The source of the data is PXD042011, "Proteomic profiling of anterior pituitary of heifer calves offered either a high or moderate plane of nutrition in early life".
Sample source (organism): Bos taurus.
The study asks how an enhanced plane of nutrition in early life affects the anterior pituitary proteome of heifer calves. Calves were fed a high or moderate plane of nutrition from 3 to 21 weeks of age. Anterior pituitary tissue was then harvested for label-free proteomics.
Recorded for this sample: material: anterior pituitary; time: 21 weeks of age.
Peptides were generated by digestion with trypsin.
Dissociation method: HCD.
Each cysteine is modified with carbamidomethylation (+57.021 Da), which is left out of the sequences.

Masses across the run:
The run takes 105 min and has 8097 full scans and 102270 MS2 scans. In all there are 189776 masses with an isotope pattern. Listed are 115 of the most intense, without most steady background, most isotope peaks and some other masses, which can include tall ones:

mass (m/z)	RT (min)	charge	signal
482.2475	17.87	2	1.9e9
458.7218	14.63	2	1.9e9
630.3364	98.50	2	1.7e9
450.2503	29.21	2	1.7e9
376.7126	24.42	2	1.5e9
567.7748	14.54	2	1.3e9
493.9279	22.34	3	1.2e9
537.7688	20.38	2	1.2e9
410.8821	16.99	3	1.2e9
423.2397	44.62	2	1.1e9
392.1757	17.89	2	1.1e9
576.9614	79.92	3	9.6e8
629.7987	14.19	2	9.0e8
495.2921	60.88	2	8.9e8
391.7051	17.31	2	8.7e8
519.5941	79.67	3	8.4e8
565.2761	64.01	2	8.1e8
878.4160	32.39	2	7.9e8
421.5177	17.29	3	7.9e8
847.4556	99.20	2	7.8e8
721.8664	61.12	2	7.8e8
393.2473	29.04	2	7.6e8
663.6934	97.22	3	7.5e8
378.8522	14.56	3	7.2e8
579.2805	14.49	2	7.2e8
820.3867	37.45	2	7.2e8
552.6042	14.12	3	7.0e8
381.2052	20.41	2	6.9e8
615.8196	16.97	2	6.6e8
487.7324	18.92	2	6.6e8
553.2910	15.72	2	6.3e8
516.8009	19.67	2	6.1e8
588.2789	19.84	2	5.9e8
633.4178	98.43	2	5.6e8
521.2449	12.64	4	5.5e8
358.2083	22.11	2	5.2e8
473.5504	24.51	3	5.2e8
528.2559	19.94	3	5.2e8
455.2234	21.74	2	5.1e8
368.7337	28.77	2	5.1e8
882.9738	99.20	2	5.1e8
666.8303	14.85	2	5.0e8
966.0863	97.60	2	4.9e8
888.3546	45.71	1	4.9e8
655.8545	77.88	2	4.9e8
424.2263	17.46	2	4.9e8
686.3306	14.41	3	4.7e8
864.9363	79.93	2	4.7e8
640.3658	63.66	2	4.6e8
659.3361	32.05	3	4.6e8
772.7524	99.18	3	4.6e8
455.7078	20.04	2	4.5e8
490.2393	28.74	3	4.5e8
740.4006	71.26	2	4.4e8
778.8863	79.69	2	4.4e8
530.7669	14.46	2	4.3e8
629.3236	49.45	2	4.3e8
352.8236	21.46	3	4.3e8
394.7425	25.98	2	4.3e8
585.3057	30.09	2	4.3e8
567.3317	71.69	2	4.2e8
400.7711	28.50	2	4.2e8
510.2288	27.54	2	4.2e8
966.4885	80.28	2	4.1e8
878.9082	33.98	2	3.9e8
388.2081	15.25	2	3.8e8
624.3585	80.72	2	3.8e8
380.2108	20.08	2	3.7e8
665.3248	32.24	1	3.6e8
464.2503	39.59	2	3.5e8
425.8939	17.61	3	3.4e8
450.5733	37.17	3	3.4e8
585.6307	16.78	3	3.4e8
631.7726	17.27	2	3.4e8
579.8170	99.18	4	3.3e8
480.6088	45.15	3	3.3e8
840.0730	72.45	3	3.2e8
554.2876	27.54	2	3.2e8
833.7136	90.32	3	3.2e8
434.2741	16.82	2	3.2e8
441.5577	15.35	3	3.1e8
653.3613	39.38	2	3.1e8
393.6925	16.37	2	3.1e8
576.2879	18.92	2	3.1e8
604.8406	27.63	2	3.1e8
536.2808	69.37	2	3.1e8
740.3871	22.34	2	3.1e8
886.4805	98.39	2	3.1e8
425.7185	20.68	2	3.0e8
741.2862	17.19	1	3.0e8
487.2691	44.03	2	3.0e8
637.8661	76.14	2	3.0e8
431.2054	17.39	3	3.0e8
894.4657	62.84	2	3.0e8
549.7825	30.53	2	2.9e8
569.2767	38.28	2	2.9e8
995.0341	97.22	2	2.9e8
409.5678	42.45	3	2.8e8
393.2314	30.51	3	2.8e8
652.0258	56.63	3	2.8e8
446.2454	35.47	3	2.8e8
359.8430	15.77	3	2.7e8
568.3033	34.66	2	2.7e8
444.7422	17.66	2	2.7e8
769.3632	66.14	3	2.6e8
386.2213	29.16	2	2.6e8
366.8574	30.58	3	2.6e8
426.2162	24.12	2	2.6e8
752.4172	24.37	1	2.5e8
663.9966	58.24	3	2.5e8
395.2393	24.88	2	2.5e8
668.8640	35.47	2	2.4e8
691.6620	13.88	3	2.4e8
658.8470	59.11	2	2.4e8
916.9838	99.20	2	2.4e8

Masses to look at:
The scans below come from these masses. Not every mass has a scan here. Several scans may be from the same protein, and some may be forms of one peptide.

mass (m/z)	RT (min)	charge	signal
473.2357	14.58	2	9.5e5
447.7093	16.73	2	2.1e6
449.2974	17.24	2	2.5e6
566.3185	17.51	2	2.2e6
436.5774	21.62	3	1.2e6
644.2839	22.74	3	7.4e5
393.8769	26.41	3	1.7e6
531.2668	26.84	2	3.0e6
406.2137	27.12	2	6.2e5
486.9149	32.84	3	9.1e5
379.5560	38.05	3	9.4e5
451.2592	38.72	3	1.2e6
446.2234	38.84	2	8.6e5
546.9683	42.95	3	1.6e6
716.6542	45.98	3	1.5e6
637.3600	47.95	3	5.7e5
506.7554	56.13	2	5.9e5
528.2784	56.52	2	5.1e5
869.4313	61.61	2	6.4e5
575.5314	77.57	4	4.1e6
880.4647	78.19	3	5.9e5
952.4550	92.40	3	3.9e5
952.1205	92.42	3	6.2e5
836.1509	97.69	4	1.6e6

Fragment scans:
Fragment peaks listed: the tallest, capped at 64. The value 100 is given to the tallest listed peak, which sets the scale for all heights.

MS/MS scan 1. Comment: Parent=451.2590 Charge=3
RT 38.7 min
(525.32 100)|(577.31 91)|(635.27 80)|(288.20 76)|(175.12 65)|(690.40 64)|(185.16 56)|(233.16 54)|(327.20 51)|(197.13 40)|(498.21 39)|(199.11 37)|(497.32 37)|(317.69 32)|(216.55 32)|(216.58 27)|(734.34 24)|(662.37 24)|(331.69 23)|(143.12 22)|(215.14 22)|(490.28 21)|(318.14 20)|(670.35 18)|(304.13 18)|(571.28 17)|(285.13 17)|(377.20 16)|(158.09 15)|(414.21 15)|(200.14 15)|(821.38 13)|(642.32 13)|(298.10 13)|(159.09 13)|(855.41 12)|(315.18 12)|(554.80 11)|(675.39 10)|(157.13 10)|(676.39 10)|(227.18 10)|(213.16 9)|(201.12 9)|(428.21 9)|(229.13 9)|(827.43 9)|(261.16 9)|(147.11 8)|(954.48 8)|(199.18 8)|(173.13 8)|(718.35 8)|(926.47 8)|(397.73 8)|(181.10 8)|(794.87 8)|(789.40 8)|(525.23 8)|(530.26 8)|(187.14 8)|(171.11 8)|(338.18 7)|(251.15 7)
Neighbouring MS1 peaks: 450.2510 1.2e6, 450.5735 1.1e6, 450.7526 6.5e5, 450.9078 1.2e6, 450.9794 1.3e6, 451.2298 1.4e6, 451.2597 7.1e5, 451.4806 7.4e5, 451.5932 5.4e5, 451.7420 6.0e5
Suggested sequence: GRTPLHLSIMAR, secure
Source protein: Rabankyrin-5 (ANKFY1, A0A3Q1MD15)
Ions assigned:
158.09 b3 2+
175.12 y1
229.13 y2-NH3
315.18 b3
331.69 b6 2+
338.18 HLS internal
377.20 y3
490.28 y4
497.32 a5
525.32 b5
577.31 y5
662.37 b6
676.39 prec 2+
690.40 y6

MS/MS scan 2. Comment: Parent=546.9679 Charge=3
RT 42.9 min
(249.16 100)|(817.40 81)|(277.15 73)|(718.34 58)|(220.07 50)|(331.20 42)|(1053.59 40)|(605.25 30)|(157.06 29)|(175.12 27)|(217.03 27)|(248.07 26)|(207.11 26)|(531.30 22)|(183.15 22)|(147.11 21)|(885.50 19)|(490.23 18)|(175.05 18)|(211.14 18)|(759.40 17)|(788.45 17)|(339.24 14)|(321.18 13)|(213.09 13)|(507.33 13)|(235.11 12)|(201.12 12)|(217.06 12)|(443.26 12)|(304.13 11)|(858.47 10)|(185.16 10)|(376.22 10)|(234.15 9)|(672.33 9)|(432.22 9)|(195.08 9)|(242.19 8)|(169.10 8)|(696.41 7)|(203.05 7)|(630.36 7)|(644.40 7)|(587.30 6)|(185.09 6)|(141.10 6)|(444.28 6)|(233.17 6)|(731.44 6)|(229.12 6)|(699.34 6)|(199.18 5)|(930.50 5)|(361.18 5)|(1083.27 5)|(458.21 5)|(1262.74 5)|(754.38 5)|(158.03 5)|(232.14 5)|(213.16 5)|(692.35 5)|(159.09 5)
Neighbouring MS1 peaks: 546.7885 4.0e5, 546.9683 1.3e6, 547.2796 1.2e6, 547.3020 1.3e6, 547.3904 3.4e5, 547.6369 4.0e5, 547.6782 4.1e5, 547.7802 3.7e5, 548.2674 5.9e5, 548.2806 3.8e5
Suggested sequence: CSPLKPAPGSLSLPSK, secure
Source protein: Endosome-lysosome associated apoptosis and autophagy regulator 1 (ELAPOR1, A0AAA9SZ40)
Ions assigned:
147.11 y1
220.07 a2
234.15 y2
248.07 b2
331.20 y3
339.24 PLK internal
443.26 y9 2+
444.28 y4
458.21 b4
507.33 PLKPA internal
531.30 y5
644.40 y6
696.41 y14 2+
731.44 y7
754.38 b7
788.45 y8
885.50 y9
1053.59 y11

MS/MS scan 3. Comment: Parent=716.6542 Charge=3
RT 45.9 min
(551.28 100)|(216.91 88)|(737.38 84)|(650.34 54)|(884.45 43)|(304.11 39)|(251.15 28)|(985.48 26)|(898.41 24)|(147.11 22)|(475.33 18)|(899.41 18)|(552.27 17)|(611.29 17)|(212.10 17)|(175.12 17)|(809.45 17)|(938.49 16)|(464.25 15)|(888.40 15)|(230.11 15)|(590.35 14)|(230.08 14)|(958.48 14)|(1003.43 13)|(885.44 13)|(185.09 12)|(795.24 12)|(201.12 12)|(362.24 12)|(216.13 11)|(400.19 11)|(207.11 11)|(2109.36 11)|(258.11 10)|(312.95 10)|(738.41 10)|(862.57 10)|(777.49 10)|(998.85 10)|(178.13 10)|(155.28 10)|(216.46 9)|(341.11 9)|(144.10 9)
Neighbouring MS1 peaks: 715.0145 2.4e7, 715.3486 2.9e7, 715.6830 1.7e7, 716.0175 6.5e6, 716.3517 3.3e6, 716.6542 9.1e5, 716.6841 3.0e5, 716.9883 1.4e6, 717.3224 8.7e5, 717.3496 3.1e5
Suggested sequence: IHSLCYNDCTFSVSTSTR, secure
Source protein: Endosome-lysosome associated apoptosis and autophagy regulator 1 (ELAPOR1, A0AAA9SZ40)
Ions assigned:
175.12 y1
201.12 SL internal
230.08 ND internal
251.15 b2
464.25 y4
551.28 y5
611.29 b5
650.34 y6
737.38 y7
884.45 y8
888.40 b7
985.48 y9
1003.43 b8

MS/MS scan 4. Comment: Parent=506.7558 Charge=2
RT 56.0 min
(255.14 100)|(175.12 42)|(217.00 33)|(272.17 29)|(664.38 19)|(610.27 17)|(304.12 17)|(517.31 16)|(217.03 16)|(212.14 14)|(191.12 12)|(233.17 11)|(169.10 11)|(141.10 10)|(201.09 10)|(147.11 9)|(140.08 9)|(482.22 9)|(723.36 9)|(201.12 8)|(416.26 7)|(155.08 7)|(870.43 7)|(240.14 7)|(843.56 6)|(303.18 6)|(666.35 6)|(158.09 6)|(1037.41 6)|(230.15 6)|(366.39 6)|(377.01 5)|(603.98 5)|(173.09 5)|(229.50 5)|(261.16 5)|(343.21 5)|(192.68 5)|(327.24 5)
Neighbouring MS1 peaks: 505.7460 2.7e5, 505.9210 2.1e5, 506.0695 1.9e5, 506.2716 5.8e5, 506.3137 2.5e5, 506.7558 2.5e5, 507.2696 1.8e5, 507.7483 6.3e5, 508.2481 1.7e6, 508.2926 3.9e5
Suggested sequence: AAFLQFCR, probable
Source protein: Nuclear pore complex protein Nup133 (NUP133, F1MM55)
Ions assigned:
158.09 y1-NH3
175.12 y1
482.22 y3
610.27 y4
723.36 y5
870.43 y6

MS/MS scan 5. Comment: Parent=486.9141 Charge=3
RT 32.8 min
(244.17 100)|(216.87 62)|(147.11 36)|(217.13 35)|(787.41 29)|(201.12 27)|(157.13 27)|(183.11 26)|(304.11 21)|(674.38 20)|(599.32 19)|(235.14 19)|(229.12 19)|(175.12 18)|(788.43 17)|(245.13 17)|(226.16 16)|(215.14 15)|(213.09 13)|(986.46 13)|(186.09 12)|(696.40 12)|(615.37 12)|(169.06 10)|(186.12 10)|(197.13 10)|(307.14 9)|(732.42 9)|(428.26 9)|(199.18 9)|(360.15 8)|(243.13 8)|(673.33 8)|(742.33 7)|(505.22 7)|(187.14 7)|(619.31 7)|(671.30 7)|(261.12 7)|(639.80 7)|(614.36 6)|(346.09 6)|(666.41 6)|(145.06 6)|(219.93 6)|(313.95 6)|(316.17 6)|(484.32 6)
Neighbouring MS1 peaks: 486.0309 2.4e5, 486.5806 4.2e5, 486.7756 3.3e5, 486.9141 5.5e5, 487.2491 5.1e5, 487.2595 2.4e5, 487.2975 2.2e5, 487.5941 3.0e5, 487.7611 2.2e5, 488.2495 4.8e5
Suggested sequence: no confident match

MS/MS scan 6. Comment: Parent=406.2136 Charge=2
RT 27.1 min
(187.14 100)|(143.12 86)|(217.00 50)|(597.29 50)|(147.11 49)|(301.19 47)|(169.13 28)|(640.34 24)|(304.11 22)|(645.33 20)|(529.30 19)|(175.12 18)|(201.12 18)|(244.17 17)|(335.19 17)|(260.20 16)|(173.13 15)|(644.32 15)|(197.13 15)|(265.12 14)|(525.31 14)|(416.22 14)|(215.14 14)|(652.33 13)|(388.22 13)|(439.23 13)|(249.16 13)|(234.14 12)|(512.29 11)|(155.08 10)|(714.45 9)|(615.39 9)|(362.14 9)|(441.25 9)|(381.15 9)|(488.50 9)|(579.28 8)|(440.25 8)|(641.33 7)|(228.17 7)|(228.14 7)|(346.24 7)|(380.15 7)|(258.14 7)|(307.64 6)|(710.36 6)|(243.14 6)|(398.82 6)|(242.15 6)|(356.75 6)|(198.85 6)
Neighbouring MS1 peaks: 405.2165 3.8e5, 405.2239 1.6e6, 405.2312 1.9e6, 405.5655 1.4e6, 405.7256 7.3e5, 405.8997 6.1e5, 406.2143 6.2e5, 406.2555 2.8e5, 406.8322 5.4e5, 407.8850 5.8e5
Suggested sequence: TLFDTSK, probable
Source protein: Structural maintenance of chromosomes flexible hinge domain-containing protein 1 (SMCHD1, A0AAA9RTW0)
Ions assigned:
147.11 y1
187.14 a2
197.13 b2-H2O
215.14 b2
234.14 y2
304.11 DTS internal
335.19 y3
579.28 y5-H2O
597.29 y5
710.36 y6

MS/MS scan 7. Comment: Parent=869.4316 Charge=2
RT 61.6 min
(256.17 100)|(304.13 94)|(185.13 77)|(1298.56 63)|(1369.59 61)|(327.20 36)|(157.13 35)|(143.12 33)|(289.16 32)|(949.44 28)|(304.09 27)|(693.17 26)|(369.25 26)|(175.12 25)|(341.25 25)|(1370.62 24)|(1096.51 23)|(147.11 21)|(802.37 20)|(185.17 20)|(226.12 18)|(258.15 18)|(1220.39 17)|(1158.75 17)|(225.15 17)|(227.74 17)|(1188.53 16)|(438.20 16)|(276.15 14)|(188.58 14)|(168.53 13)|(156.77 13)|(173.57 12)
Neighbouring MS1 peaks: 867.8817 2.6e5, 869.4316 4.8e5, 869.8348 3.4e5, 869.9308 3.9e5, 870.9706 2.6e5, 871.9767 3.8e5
Suggested sequence: LAALASDFSEDTLQEK, secure
Source protein: Nuclear pore complex protein Nup133 (NUP133, F1MM55)
Ions assigned:
147.11 y1
157.13 a2
185.13 b2
256.17 b3
258.15 y2-H2O
276.15 y2
327.20 AALA internal
341.25 a4
369.25 b4
949.44 y8
1096.51 y9
1298.56 y11
1369.59 y12

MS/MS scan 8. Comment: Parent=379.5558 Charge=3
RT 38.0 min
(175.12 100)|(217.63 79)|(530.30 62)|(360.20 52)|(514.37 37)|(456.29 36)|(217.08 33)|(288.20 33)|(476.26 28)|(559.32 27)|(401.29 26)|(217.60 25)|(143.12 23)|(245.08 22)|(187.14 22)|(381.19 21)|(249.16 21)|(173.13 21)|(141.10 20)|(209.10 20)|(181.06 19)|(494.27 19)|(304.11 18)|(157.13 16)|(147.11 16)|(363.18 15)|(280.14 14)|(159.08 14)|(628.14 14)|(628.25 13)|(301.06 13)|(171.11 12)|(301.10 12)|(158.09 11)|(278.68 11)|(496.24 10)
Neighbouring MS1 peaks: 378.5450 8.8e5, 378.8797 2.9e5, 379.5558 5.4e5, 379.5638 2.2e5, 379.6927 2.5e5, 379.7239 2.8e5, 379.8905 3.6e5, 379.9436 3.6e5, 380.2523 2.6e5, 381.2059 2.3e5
Suggested sequence: AHATLLGLANR, secure
Source protein: Nuclear pore complex protein Nup133 (NUP133, F1MM55)
Ions assigned:
158.09 y1-NH3
175.12 y1
209.10 b2
280.14 b3
360.20 y3
363.18 b4-H2O
381.19 b4
476.26 b5-H2O
494.27 b5
530.30 y5

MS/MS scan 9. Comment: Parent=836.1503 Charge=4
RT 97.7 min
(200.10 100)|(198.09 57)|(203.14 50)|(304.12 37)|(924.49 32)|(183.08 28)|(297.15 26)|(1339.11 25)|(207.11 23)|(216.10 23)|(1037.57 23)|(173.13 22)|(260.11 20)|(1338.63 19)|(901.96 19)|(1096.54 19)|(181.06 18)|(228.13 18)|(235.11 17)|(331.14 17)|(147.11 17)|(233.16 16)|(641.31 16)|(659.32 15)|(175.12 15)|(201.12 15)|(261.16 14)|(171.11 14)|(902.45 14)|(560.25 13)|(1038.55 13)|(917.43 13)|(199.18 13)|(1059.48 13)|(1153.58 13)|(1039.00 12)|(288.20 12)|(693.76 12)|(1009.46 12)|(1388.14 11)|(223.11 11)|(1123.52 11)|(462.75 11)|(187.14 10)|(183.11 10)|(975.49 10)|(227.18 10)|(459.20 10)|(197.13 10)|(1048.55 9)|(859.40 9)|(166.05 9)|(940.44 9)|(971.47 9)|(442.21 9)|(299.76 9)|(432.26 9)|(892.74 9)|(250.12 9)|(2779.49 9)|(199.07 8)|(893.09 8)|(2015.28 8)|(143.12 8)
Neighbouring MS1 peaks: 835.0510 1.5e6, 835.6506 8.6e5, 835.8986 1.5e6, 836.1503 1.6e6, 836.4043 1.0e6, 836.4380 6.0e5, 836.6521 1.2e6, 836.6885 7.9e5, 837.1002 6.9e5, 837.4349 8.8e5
Suggested sequence: AQMQTVPNAGHWVHSDRPQDFMAAVQSFLA as its M+2 isotope, probable
Source protein: sn-1-specific diacylglycerol lipase ABHD11 (ABHD11, Q3SZ73)
Ions assigned:
183.08 b2-NH3
200.10 b2
203.14 y2
331.14 b3
459.20 b4
560.25 b5
641.31 b6-H2O
659.32 b6
892.74 b24 3+
1338.63 b24 2+
1388.14 b25 2+

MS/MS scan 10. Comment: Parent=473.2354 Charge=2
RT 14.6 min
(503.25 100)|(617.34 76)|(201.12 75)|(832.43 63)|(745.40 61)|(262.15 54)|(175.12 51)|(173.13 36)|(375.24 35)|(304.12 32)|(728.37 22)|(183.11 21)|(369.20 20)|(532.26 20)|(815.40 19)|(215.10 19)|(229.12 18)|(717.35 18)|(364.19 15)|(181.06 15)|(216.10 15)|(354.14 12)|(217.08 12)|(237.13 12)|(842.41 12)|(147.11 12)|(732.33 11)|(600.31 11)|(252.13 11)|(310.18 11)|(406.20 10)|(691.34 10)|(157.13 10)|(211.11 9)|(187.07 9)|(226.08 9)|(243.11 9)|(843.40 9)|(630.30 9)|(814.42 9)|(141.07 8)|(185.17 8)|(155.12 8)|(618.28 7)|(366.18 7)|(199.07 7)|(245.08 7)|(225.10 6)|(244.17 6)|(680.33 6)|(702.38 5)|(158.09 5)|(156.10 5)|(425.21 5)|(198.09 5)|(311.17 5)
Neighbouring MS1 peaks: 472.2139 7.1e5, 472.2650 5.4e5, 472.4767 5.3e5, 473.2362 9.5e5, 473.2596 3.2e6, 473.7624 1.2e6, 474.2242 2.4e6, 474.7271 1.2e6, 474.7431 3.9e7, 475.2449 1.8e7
Suggested sequence: EVVDPSSGR, secure
Source protein: WASH complex subunit 1 (WASHC1, A7Z063)
Ions assigned:
158.09 y1-NH3
175.12 y1
201.12 a2
211.11 b2-H2O
229.12 b2
252.13 y5 2+
310.18 b3-H2O
406.20 y4
503.25 y5
618.28 y6
717.35 y7
Looks chimeric with: LSQNQISR, 2+, precursor 473.26. Ions: y2 262.15, y3 375.24, y5 617.34, y6 745.40, y7 832.43

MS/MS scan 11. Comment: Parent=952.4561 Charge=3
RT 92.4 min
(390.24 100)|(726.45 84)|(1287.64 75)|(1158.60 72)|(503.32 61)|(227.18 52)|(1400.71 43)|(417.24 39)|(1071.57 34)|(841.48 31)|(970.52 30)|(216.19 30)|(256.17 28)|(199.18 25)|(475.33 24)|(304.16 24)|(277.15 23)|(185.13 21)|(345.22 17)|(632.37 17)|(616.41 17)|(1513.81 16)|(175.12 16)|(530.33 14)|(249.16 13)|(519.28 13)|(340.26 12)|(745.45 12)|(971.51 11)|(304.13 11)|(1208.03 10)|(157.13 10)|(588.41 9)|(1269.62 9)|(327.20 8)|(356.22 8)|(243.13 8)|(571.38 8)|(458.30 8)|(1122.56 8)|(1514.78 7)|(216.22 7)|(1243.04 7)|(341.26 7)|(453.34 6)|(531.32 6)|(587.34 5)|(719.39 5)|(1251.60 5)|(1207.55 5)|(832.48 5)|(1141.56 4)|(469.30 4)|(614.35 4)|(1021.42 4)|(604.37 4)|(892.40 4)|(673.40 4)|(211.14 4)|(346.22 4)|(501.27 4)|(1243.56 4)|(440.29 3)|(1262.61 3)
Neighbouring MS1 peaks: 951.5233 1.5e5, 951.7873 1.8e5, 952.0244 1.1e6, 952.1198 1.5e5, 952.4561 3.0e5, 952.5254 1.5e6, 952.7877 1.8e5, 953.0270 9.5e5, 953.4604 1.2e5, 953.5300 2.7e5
Suggested sequence: LAALASDFSEDTLQEKIEEMAEQER as its M+2 isotope, favoured
Source protein: Nuclear pore complex protein Nup133 (NUP133, F1MM55), if the peptide is right
Ions assigned:
157.13 a2
175.12 y1
185.13 b2
256.17 b3
304.16 y2
440.29 b5
892.40 y7
1021.42 y8
1207.55 y20 2+
1243.04 y21 2+
1262.61 y10

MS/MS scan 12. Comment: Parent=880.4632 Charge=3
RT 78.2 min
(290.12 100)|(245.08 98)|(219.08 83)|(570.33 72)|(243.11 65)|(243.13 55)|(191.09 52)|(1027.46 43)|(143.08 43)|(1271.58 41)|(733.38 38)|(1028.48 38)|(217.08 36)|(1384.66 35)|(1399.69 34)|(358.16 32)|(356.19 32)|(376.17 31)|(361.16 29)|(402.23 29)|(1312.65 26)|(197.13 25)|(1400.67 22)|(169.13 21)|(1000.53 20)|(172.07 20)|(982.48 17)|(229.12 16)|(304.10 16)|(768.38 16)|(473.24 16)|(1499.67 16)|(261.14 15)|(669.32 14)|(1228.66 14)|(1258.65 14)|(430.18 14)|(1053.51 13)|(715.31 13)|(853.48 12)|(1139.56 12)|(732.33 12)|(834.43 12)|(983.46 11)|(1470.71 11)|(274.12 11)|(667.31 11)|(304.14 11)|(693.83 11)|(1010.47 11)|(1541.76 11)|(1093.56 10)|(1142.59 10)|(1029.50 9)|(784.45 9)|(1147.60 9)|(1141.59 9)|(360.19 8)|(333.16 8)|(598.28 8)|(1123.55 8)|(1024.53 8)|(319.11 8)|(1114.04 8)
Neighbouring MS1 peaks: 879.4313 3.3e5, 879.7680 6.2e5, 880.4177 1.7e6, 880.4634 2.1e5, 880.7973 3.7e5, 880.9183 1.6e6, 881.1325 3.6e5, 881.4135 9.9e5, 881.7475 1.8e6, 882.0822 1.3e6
Suggested sequence: NGALVNAATLGAQETPLHLVASYNSK, probable
Source protein: Rabankyrin-5 (ANKFY1, A0A3Q1MD15)
Ions assigned:
172.07 b2
243.11 b3
356.19 b4
598.28 y5
669.32 y6
1000.53 y19 2+
1142.59 y22 2+
1228.66 y11
Looks chimeric with: SMAASGNLGHTPFIDEL, 2+, precursor 880.42. Ions: b2 219.08, y2 261.14, b3 290.12, b4 361.16, y3 376.17, y6 733.38, y7 834.43, b11 1027.46, y10 1141.59, b13 1271.58, y12 1312.65, b14 1384.66, y13 1399.69, y15 1541.76

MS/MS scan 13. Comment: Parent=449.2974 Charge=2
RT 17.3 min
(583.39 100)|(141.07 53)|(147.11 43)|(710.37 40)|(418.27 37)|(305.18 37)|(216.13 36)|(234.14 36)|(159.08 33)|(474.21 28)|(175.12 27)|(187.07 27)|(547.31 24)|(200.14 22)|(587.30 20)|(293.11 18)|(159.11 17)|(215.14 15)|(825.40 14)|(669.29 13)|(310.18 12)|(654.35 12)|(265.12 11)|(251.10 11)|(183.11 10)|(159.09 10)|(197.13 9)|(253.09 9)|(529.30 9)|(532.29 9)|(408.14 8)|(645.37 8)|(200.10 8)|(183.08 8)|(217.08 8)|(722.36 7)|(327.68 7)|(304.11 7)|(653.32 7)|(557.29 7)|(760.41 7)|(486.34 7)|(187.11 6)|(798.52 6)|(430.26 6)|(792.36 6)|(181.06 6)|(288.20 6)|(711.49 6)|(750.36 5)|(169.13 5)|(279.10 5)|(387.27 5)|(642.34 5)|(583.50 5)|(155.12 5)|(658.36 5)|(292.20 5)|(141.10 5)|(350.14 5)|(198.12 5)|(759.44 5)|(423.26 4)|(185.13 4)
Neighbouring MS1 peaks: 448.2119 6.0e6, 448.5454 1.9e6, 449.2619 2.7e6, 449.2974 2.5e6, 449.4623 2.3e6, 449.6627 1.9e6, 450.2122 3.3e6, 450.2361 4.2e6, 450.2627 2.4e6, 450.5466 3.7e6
Suggested sequence: VSKPVLVR, secure
Source protein: Endosome-lysosome associated apoptosis and autophagy regulator 1 (ELAPOR1, A0AAA9SZ40)
Ions assigned:
159.11 a2
175.12 y1
187.11 b2
292.20 y5 2+
387.27 y3
486.34 y4
583.39 y5
711.49 y6
798.52 y7
Looks chimeric with: ADYEIASK, 2+, precursor 448.72. Ions: y1 147.11, b2 187.07, y2 234.14, y3 305.18, b3 350.14, y4 418.27, y5 547.31, y6 710.37, y7 825.40

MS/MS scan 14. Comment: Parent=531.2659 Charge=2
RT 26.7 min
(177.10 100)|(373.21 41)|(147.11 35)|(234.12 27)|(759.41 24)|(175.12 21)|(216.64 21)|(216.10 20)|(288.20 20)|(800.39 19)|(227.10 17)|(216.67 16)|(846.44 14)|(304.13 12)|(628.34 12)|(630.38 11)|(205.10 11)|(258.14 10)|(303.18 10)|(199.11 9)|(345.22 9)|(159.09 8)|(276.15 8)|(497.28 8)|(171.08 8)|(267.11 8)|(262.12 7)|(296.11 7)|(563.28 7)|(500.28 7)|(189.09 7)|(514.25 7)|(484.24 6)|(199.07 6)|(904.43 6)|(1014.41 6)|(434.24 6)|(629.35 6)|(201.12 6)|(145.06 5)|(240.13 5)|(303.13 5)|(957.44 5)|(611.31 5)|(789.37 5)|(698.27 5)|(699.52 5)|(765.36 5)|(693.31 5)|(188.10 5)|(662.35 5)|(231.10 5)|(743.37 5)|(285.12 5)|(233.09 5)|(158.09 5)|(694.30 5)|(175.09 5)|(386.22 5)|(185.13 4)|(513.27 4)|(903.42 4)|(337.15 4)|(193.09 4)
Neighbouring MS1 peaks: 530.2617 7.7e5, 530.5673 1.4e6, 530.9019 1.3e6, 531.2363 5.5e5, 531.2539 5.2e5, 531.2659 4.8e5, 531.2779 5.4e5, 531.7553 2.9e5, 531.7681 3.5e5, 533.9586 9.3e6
Suggested sequence: TNSPVETWK, secure
Source protein: Endosome-lysosome associated apoptosis and autophagy regulator 1 (ELAPOR1, A0AAA9SZ40)
Ions assigned:
147.11 y1
159.09 imm W
188.10 a2
199.07 b2-NH3
216.10 b2
285.12 b3-H2O
303.13 b3
434.24 y3
563.28 y4
662.35 y5
759.41 y6
846.44 y7

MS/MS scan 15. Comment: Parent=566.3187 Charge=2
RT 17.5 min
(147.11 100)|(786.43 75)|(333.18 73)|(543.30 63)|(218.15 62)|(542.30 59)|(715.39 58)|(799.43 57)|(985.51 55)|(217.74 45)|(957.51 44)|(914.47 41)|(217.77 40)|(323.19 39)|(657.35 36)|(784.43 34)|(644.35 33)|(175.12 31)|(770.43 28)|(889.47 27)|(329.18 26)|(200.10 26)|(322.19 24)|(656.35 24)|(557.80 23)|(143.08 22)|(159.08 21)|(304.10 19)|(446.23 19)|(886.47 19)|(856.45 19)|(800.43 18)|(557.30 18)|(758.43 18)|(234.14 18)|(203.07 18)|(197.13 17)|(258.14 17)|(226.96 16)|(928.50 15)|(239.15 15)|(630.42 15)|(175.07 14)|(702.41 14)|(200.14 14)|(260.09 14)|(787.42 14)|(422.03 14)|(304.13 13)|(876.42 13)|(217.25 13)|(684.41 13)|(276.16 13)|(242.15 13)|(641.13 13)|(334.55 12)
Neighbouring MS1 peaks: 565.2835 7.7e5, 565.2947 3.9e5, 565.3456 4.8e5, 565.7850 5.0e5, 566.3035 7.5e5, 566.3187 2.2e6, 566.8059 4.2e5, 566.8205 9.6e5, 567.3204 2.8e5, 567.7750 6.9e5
Suggested sequence: RCTLLAAQAK, probable
Source protein: Rabankyrin-5 (ANKFY1, A0A3Q1MD15)
Ions assigned:
147.11 y1
200.14 y2-H2O
218.15 y2
329.18 y3-NH3
557.80 prec-NH3 2+
644.35 b5
715.39 b6
758.43 a7
786.43 b7

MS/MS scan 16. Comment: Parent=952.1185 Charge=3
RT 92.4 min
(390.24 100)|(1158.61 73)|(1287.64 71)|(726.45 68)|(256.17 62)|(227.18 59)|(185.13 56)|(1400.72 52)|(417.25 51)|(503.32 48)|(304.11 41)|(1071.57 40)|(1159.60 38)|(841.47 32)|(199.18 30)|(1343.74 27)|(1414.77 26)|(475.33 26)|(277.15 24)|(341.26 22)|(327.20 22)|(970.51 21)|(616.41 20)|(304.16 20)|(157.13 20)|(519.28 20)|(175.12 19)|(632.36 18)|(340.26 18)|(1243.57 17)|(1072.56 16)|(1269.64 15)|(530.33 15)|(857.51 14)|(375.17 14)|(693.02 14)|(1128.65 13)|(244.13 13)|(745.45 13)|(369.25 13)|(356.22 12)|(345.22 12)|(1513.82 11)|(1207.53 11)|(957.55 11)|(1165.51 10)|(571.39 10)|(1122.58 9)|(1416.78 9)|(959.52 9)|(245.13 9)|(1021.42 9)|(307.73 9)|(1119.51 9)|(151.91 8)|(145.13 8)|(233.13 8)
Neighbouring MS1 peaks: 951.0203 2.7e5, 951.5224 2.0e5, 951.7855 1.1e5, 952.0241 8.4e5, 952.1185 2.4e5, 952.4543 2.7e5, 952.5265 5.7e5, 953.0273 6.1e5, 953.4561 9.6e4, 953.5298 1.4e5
Suggested sequence: LAALASDFSEDTLQEKIEEMAEQER as its M+1 isotope, probable
Source protein: Nuclear pore complex protein Nup133 (NUP133, F1MM55)
Ions assigned:
157.13 a2
175.12 y1
185.13 b2
256.17 b3
304.16 y2
341.26 a4
369.25 b4
1021.42 y8
1207.53 y20 2+

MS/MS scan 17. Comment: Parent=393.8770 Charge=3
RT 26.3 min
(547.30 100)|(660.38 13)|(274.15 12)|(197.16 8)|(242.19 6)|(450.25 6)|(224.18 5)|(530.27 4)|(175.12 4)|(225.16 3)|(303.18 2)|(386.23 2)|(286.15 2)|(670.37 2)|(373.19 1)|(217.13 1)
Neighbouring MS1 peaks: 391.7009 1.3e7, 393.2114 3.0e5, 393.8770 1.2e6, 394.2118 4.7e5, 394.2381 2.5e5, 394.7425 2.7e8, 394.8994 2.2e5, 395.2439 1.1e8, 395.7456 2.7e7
Suggested sequence: TTYVWREPK, outside chance
Source protein: Endosome-lysosome associated apoptosis and autophagy regulator 1 (ELAPOR1, A0AAA9SZ40), if the peptide is right
Ions assigned: no assignments

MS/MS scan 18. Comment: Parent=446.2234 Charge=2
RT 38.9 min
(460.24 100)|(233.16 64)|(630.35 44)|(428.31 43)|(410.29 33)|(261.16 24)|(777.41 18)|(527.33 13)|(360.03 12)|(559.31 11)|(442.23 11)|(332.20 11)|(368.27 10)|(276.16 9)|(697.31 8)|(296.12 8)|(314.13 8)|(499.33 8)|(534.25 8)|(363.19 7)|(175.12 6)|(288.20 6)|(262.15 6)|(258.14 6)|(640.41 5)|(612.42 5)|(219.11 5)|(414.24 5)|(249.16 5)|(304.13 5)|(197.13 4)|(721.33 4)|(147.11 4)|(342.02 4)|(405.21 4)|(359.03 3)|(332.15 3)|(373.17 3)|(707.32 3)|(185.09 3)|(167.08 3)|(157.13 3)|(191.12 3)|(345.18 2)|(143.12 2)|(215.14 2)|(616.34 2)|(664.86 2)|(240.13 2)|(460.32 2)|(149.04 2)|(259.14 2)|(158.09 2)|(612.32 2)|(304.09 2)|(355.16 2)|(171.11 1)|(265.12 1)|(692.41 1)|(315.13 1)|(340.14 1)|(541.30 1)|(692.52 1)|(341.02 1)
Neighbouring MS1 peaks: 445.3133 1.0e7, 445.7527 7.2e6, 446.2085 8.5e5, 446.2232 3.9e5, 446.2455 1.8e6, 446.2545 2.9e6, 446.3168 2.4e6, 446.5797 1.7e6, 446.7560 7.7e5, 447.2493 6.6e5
Suggested sequence: no peptide assigned
Some peaks fit a peptide that may have been co-isolated: RISGLIYEETR, 3+, precursor 446.25. Ions: y1 175.12, y3 405.21, b4 414.24, b5 527.33, y4 534.25, b6 640.41, y5 697.31

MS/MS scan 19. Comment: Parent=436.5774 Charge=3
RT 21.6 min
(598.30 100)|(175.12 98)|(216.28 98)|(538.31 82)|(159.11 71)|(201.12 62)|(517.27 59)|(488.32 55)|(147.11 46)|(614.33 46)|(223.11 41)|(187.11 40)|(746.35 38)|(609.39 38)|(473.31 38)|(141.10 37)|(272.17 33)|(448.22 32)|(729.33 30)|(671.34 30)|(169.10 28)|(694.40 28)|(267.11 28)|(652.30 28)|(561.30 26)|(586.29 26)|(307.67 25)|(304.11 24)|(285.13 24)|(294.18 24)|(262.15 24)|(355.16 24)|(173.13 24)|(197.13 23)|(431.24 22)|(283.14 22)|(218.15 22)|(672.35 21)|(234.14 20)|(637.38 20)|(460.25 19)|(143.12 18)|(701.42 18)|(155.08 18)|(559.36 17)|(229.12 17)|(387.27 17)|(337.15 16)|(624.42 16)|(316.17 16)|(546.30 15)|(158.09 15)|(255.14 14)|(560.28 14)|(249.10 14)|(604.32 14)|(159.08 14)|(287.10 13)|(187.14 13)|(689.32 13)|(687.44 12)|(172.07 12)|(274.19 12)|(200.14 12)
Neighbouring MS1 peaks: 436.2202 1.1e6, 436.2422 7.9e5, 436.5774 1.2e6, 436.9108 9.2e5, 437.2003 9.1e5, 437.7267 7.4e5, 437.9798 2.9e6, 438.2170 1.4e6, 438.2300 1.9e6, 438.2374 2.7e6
Suggested sequence: RGPLGGVGPGSTPR, secure
Source protein: Nuclear pore complex protein Nup133 (NUP133, F1MM55)
Ions assigned:
158.09 y1-NH3
175.12 y1
255.14 y2-NH3
272.17 y2
307.67 y6 2+
460.25 y4
517.27 y5
538.31 b6
614.33 y6
637.38 b7
671.34 y7
694.40 b8
Looks chimeric with: ASLHGGEPATIVR, 3+, precursor 436.57. Ions: b2 159.08, y2 274.19, y3 387.27, y4 488.32, y5 559.36, b7 652.30

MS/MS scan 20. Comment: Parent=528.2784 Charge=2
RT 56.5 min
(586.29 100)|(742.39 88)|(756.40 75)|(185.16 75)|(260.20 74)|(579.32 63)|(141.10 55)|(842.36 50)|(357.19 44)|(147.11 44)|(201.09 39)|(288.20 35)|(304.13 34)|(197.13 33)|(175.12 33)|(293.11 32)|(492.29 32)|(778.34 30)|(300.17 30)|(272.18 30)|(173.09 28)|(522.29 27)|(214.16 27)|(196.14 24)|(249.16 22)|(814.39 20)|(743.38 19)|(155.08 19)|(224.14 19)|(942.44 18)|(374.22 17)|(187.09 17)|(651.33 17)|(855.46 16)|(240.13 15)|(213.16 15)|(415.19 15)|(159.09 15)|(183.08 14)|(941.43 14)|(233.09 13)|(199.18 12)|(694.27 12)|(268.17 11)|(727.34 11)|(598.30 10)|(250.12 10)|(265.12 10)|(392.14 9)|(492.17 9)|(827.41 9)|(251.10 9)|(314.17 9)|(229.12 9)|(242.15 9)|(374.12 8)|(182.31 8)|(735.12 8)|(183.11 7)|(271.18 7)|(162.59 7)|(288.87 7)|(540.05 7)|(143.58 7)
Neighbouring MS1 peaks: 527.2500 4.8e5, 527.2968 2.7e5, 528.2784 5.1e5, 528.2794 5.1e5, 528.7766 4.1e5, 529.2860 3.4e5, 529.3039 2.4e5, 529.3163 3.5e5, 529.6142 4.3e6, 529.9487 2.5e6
Suggested sequence: EAIYSGFIR, secure
Source protein: Structural maintenance of chromosomes flexible hinge domain-containing protein 1 (SMCHD1, A0AAA9RTW0)
Ions assigned:
173.09 a2
175.12 y1
183.08 b2-H2O
201.09 b2
271.18 y2-NH3
288.20 y2
314.17 b3
492.29 y4
579.32 y5
742.39 y6
855.46 y7

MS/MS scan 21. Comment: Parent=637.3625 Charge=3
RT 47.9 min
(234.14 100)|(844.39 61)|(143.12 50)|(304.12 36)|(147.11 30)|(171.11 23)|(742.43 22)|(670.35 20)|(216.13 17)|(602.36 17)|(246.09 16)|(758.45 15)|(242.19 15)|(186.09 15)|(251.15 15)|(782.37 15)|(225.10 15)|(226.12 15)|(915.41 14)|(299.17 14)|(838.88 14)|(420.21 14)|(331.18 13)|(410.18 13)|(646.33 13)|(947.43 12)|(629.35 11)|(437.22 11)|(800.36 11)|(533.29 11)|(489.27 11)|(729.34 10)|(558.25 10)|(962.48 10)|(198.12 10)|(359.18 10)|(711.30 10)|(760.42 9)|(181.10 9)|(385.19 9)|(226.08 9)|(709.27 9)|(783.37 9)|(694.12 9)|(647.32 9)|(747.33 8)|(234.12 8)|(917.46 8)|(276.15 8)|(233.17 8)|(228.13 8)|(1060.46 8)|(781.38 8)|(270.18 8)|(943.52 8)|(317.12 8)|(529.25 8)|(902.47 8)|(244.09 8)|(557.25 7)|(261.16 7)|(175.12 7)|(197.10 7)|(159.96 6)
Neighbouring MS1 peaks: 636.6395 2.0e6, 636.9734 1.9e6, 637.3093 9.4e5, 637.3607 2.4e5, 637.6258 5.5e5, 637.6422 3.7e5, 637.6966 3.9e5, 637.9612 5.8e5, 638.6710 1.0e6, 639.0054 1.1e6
Suggested sequence: IHQHILPQGQGVLSGIGR, probable
Source protein: Nuclear pore complex protein Nup133 (NUP133, F1MM55)
Ions assigned:
175.12 y1
251.15 b2
489.27 y5
602.36 y6
629.35 b5
742.43 b6
758.45 y8
943.52 y10
Looks chimeric with: ANSHFATAFYQHLADSK, 3+, precursor 636.64. Ions: y1 147.11, b2 186.09, y2 234.14, b4 410.18, y4 420.21, y5 533.29, b5 557.25, y6 670.35, b8 800.36, b9 947.43

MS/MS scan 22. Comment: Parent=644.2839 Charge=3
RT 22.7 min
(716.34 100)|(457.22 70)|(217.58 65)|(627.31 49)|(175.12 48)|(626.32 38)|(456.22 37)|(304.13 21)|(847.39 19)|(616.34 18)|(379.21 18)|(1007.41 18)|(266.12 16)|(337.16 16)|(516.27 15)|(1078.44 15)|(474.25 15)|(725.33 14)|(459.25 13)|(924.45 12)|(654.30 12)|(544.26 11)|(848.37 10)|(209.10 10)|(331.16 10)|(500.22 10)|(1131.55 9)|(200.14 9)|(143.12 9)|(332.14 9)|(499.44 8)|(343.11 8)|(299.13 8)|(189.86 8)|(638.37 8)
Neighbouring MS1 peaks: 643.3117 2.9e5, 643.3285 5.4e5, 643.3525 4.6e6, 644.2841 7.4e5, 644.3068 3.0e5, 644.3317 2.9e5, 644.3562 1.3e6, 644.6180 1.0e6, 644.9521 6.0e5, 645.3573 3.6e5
Suggested sequence: AHQPYGAQACMPCGPGTK, secure
Source protein: Endosome-lysosome associated apoptosis and autophagy regulator 1 (ELAPOR1, A0AAA9SZ40)
Ions assigned:
209.10 b2
337.16 b3
459.25 y5
654.30 b6
716.34 y7
725.33 b7
847.39 y8
1007.41 y9
1078.44 y10

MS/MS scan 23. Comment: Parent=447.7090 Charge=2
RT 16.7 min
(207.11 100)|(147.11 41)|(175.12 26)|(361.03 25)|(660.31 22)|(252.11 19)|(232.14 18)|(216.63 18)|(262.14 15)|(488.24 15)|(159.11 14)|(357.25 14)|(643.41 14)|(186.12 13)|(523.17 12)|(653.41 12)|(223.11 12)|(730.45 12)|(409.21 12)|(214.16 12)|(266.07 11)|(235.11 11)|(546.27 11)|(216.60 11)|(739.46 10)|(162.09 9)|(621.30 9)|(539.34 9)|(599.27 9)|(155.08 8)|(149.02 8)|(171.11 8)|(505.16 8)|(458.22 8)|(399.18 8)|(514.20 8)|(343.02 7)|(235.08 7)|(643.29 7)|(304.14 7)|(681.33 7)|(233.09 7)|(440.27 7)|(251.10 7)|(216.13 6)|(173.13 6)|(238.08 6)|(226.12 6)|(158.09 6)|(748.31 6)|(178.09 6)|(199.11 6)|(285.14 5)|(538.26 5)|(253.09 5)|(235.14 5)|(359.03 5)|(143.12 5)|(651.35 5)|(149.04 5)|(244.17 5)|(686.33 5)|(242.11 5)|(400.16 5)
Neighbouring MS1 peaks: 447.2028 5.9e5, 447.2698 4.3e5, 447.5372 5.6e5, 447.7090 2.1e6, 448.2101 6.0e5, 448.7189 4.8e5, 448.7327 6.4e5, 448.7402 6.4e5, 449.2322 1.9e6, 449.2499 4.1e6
Suggested sequence: SFNHFDK, secure
Source protein: Alpha-actinin-4 (ACTN4, A5D7D1)
Ions assigned:
147.11 y1
207.11 a2
235.11 b2
262.14 y2
399.18 FNH internal
400.16 HFD internal
409.21 y3
514.20 NHFD internal
546.27 y4
643.29 y5-NH3
660.31 y5
748.31 b6

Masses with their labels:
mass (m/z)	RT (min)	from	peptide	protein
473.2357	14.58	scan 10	EVVDPSSGR	WASHC1
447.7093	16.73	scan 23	SFNHFDK	ACTN4
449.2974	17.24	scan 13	VSKPVLVR	ELAPOR1
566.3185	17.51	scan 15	RCTLLAAQAK	ANKFY1
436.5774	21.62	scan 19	RGPLGGVGPGSTPR	NUP133
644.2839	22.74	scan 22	AHQPYGAQACMPCGPGTK	ELAPOR1
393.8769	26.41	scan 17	TTYVWREPK (only a guess)	ELAPOR1, if the peptide is right
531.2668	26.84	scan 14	TNSPVETWK	ELAPOR1
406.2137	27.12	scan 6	TLFDTSK	SMCHD1
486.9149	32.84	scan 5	not assigned	-
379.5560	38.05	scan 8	AHATLLGLANR	NUP133
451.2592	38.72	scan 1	GRTPLHLSIMAR	ANKFY1
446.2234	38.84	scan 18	not assigned	-
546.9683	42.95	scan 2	CSPLKPAPGSLSLPSK	ELAPOR1
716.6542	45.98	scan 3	IHSLCYNDCTFSVSTSTR	ELAPOR1
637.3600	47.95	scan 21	IHQHILPQGQGVLSGIGR	NUP133
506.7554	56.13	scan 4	AAFLQFCR	NUP133
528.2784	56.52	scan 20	EAIYSGFIR	SMCHD1
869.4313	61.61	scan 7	LAALASDFSEDTLQEK	NUP133
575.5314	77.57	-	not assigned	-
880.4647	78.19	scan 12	NGALVNAATLGAQETPLHLVASYNSK	ANKFY1
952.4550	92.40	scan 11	LAALASDFSEDTLQEKIEEMAEQER as its M+2 isotope (uncertain)	NUP133, if the peptide is right
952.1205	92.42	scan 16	LAALASDFSEDTLQEKIEEMAEQER as its M+1 isotope	NUP133
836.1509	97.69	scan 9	AQMQTVPNAGHWVHSDRPQDFMAAVQSFLA as its M+2 isotope	ABHD11

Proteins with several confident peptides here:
- Scans 1, 12 and 15: 3 peptides of Rabankyrin-5 (ANKFY1, A0A3Q1MD15). These scans cover residues 56-65, 334-359 and 390-401 of its 1193 residues.
- Scans 2, 3, 13, 14 and 22: 5 peptides of Endosome-lysosome associated apoptosis and autophagy regulator 1 (ELAPOR1, A0AAA9SZ40). These scans cover residues 255-262, 514-522, 622-639, 643-660 and 813-828 of its 1006 residues. Scan 17 may belong here too.
- Scans 4, 7, 8, 16, 19 and 21: 6 peptides of Nuclear pore complex protein Nup133 (NUP133, F1MM55). These scans cover residues 17-30, 240-257, 524-531, 968-978 and 995-1019 of its 1175 residues. Scan 11 may belong here too.
- Scans 6 and 20: 2 peptides of Structural maintenance of chromosomes flexible hinge domain-containing protein 1 (SMCHD1, A0AAA9RTW0). These scans cover residues 277-285 and 1638-1644 of its 2007 residues.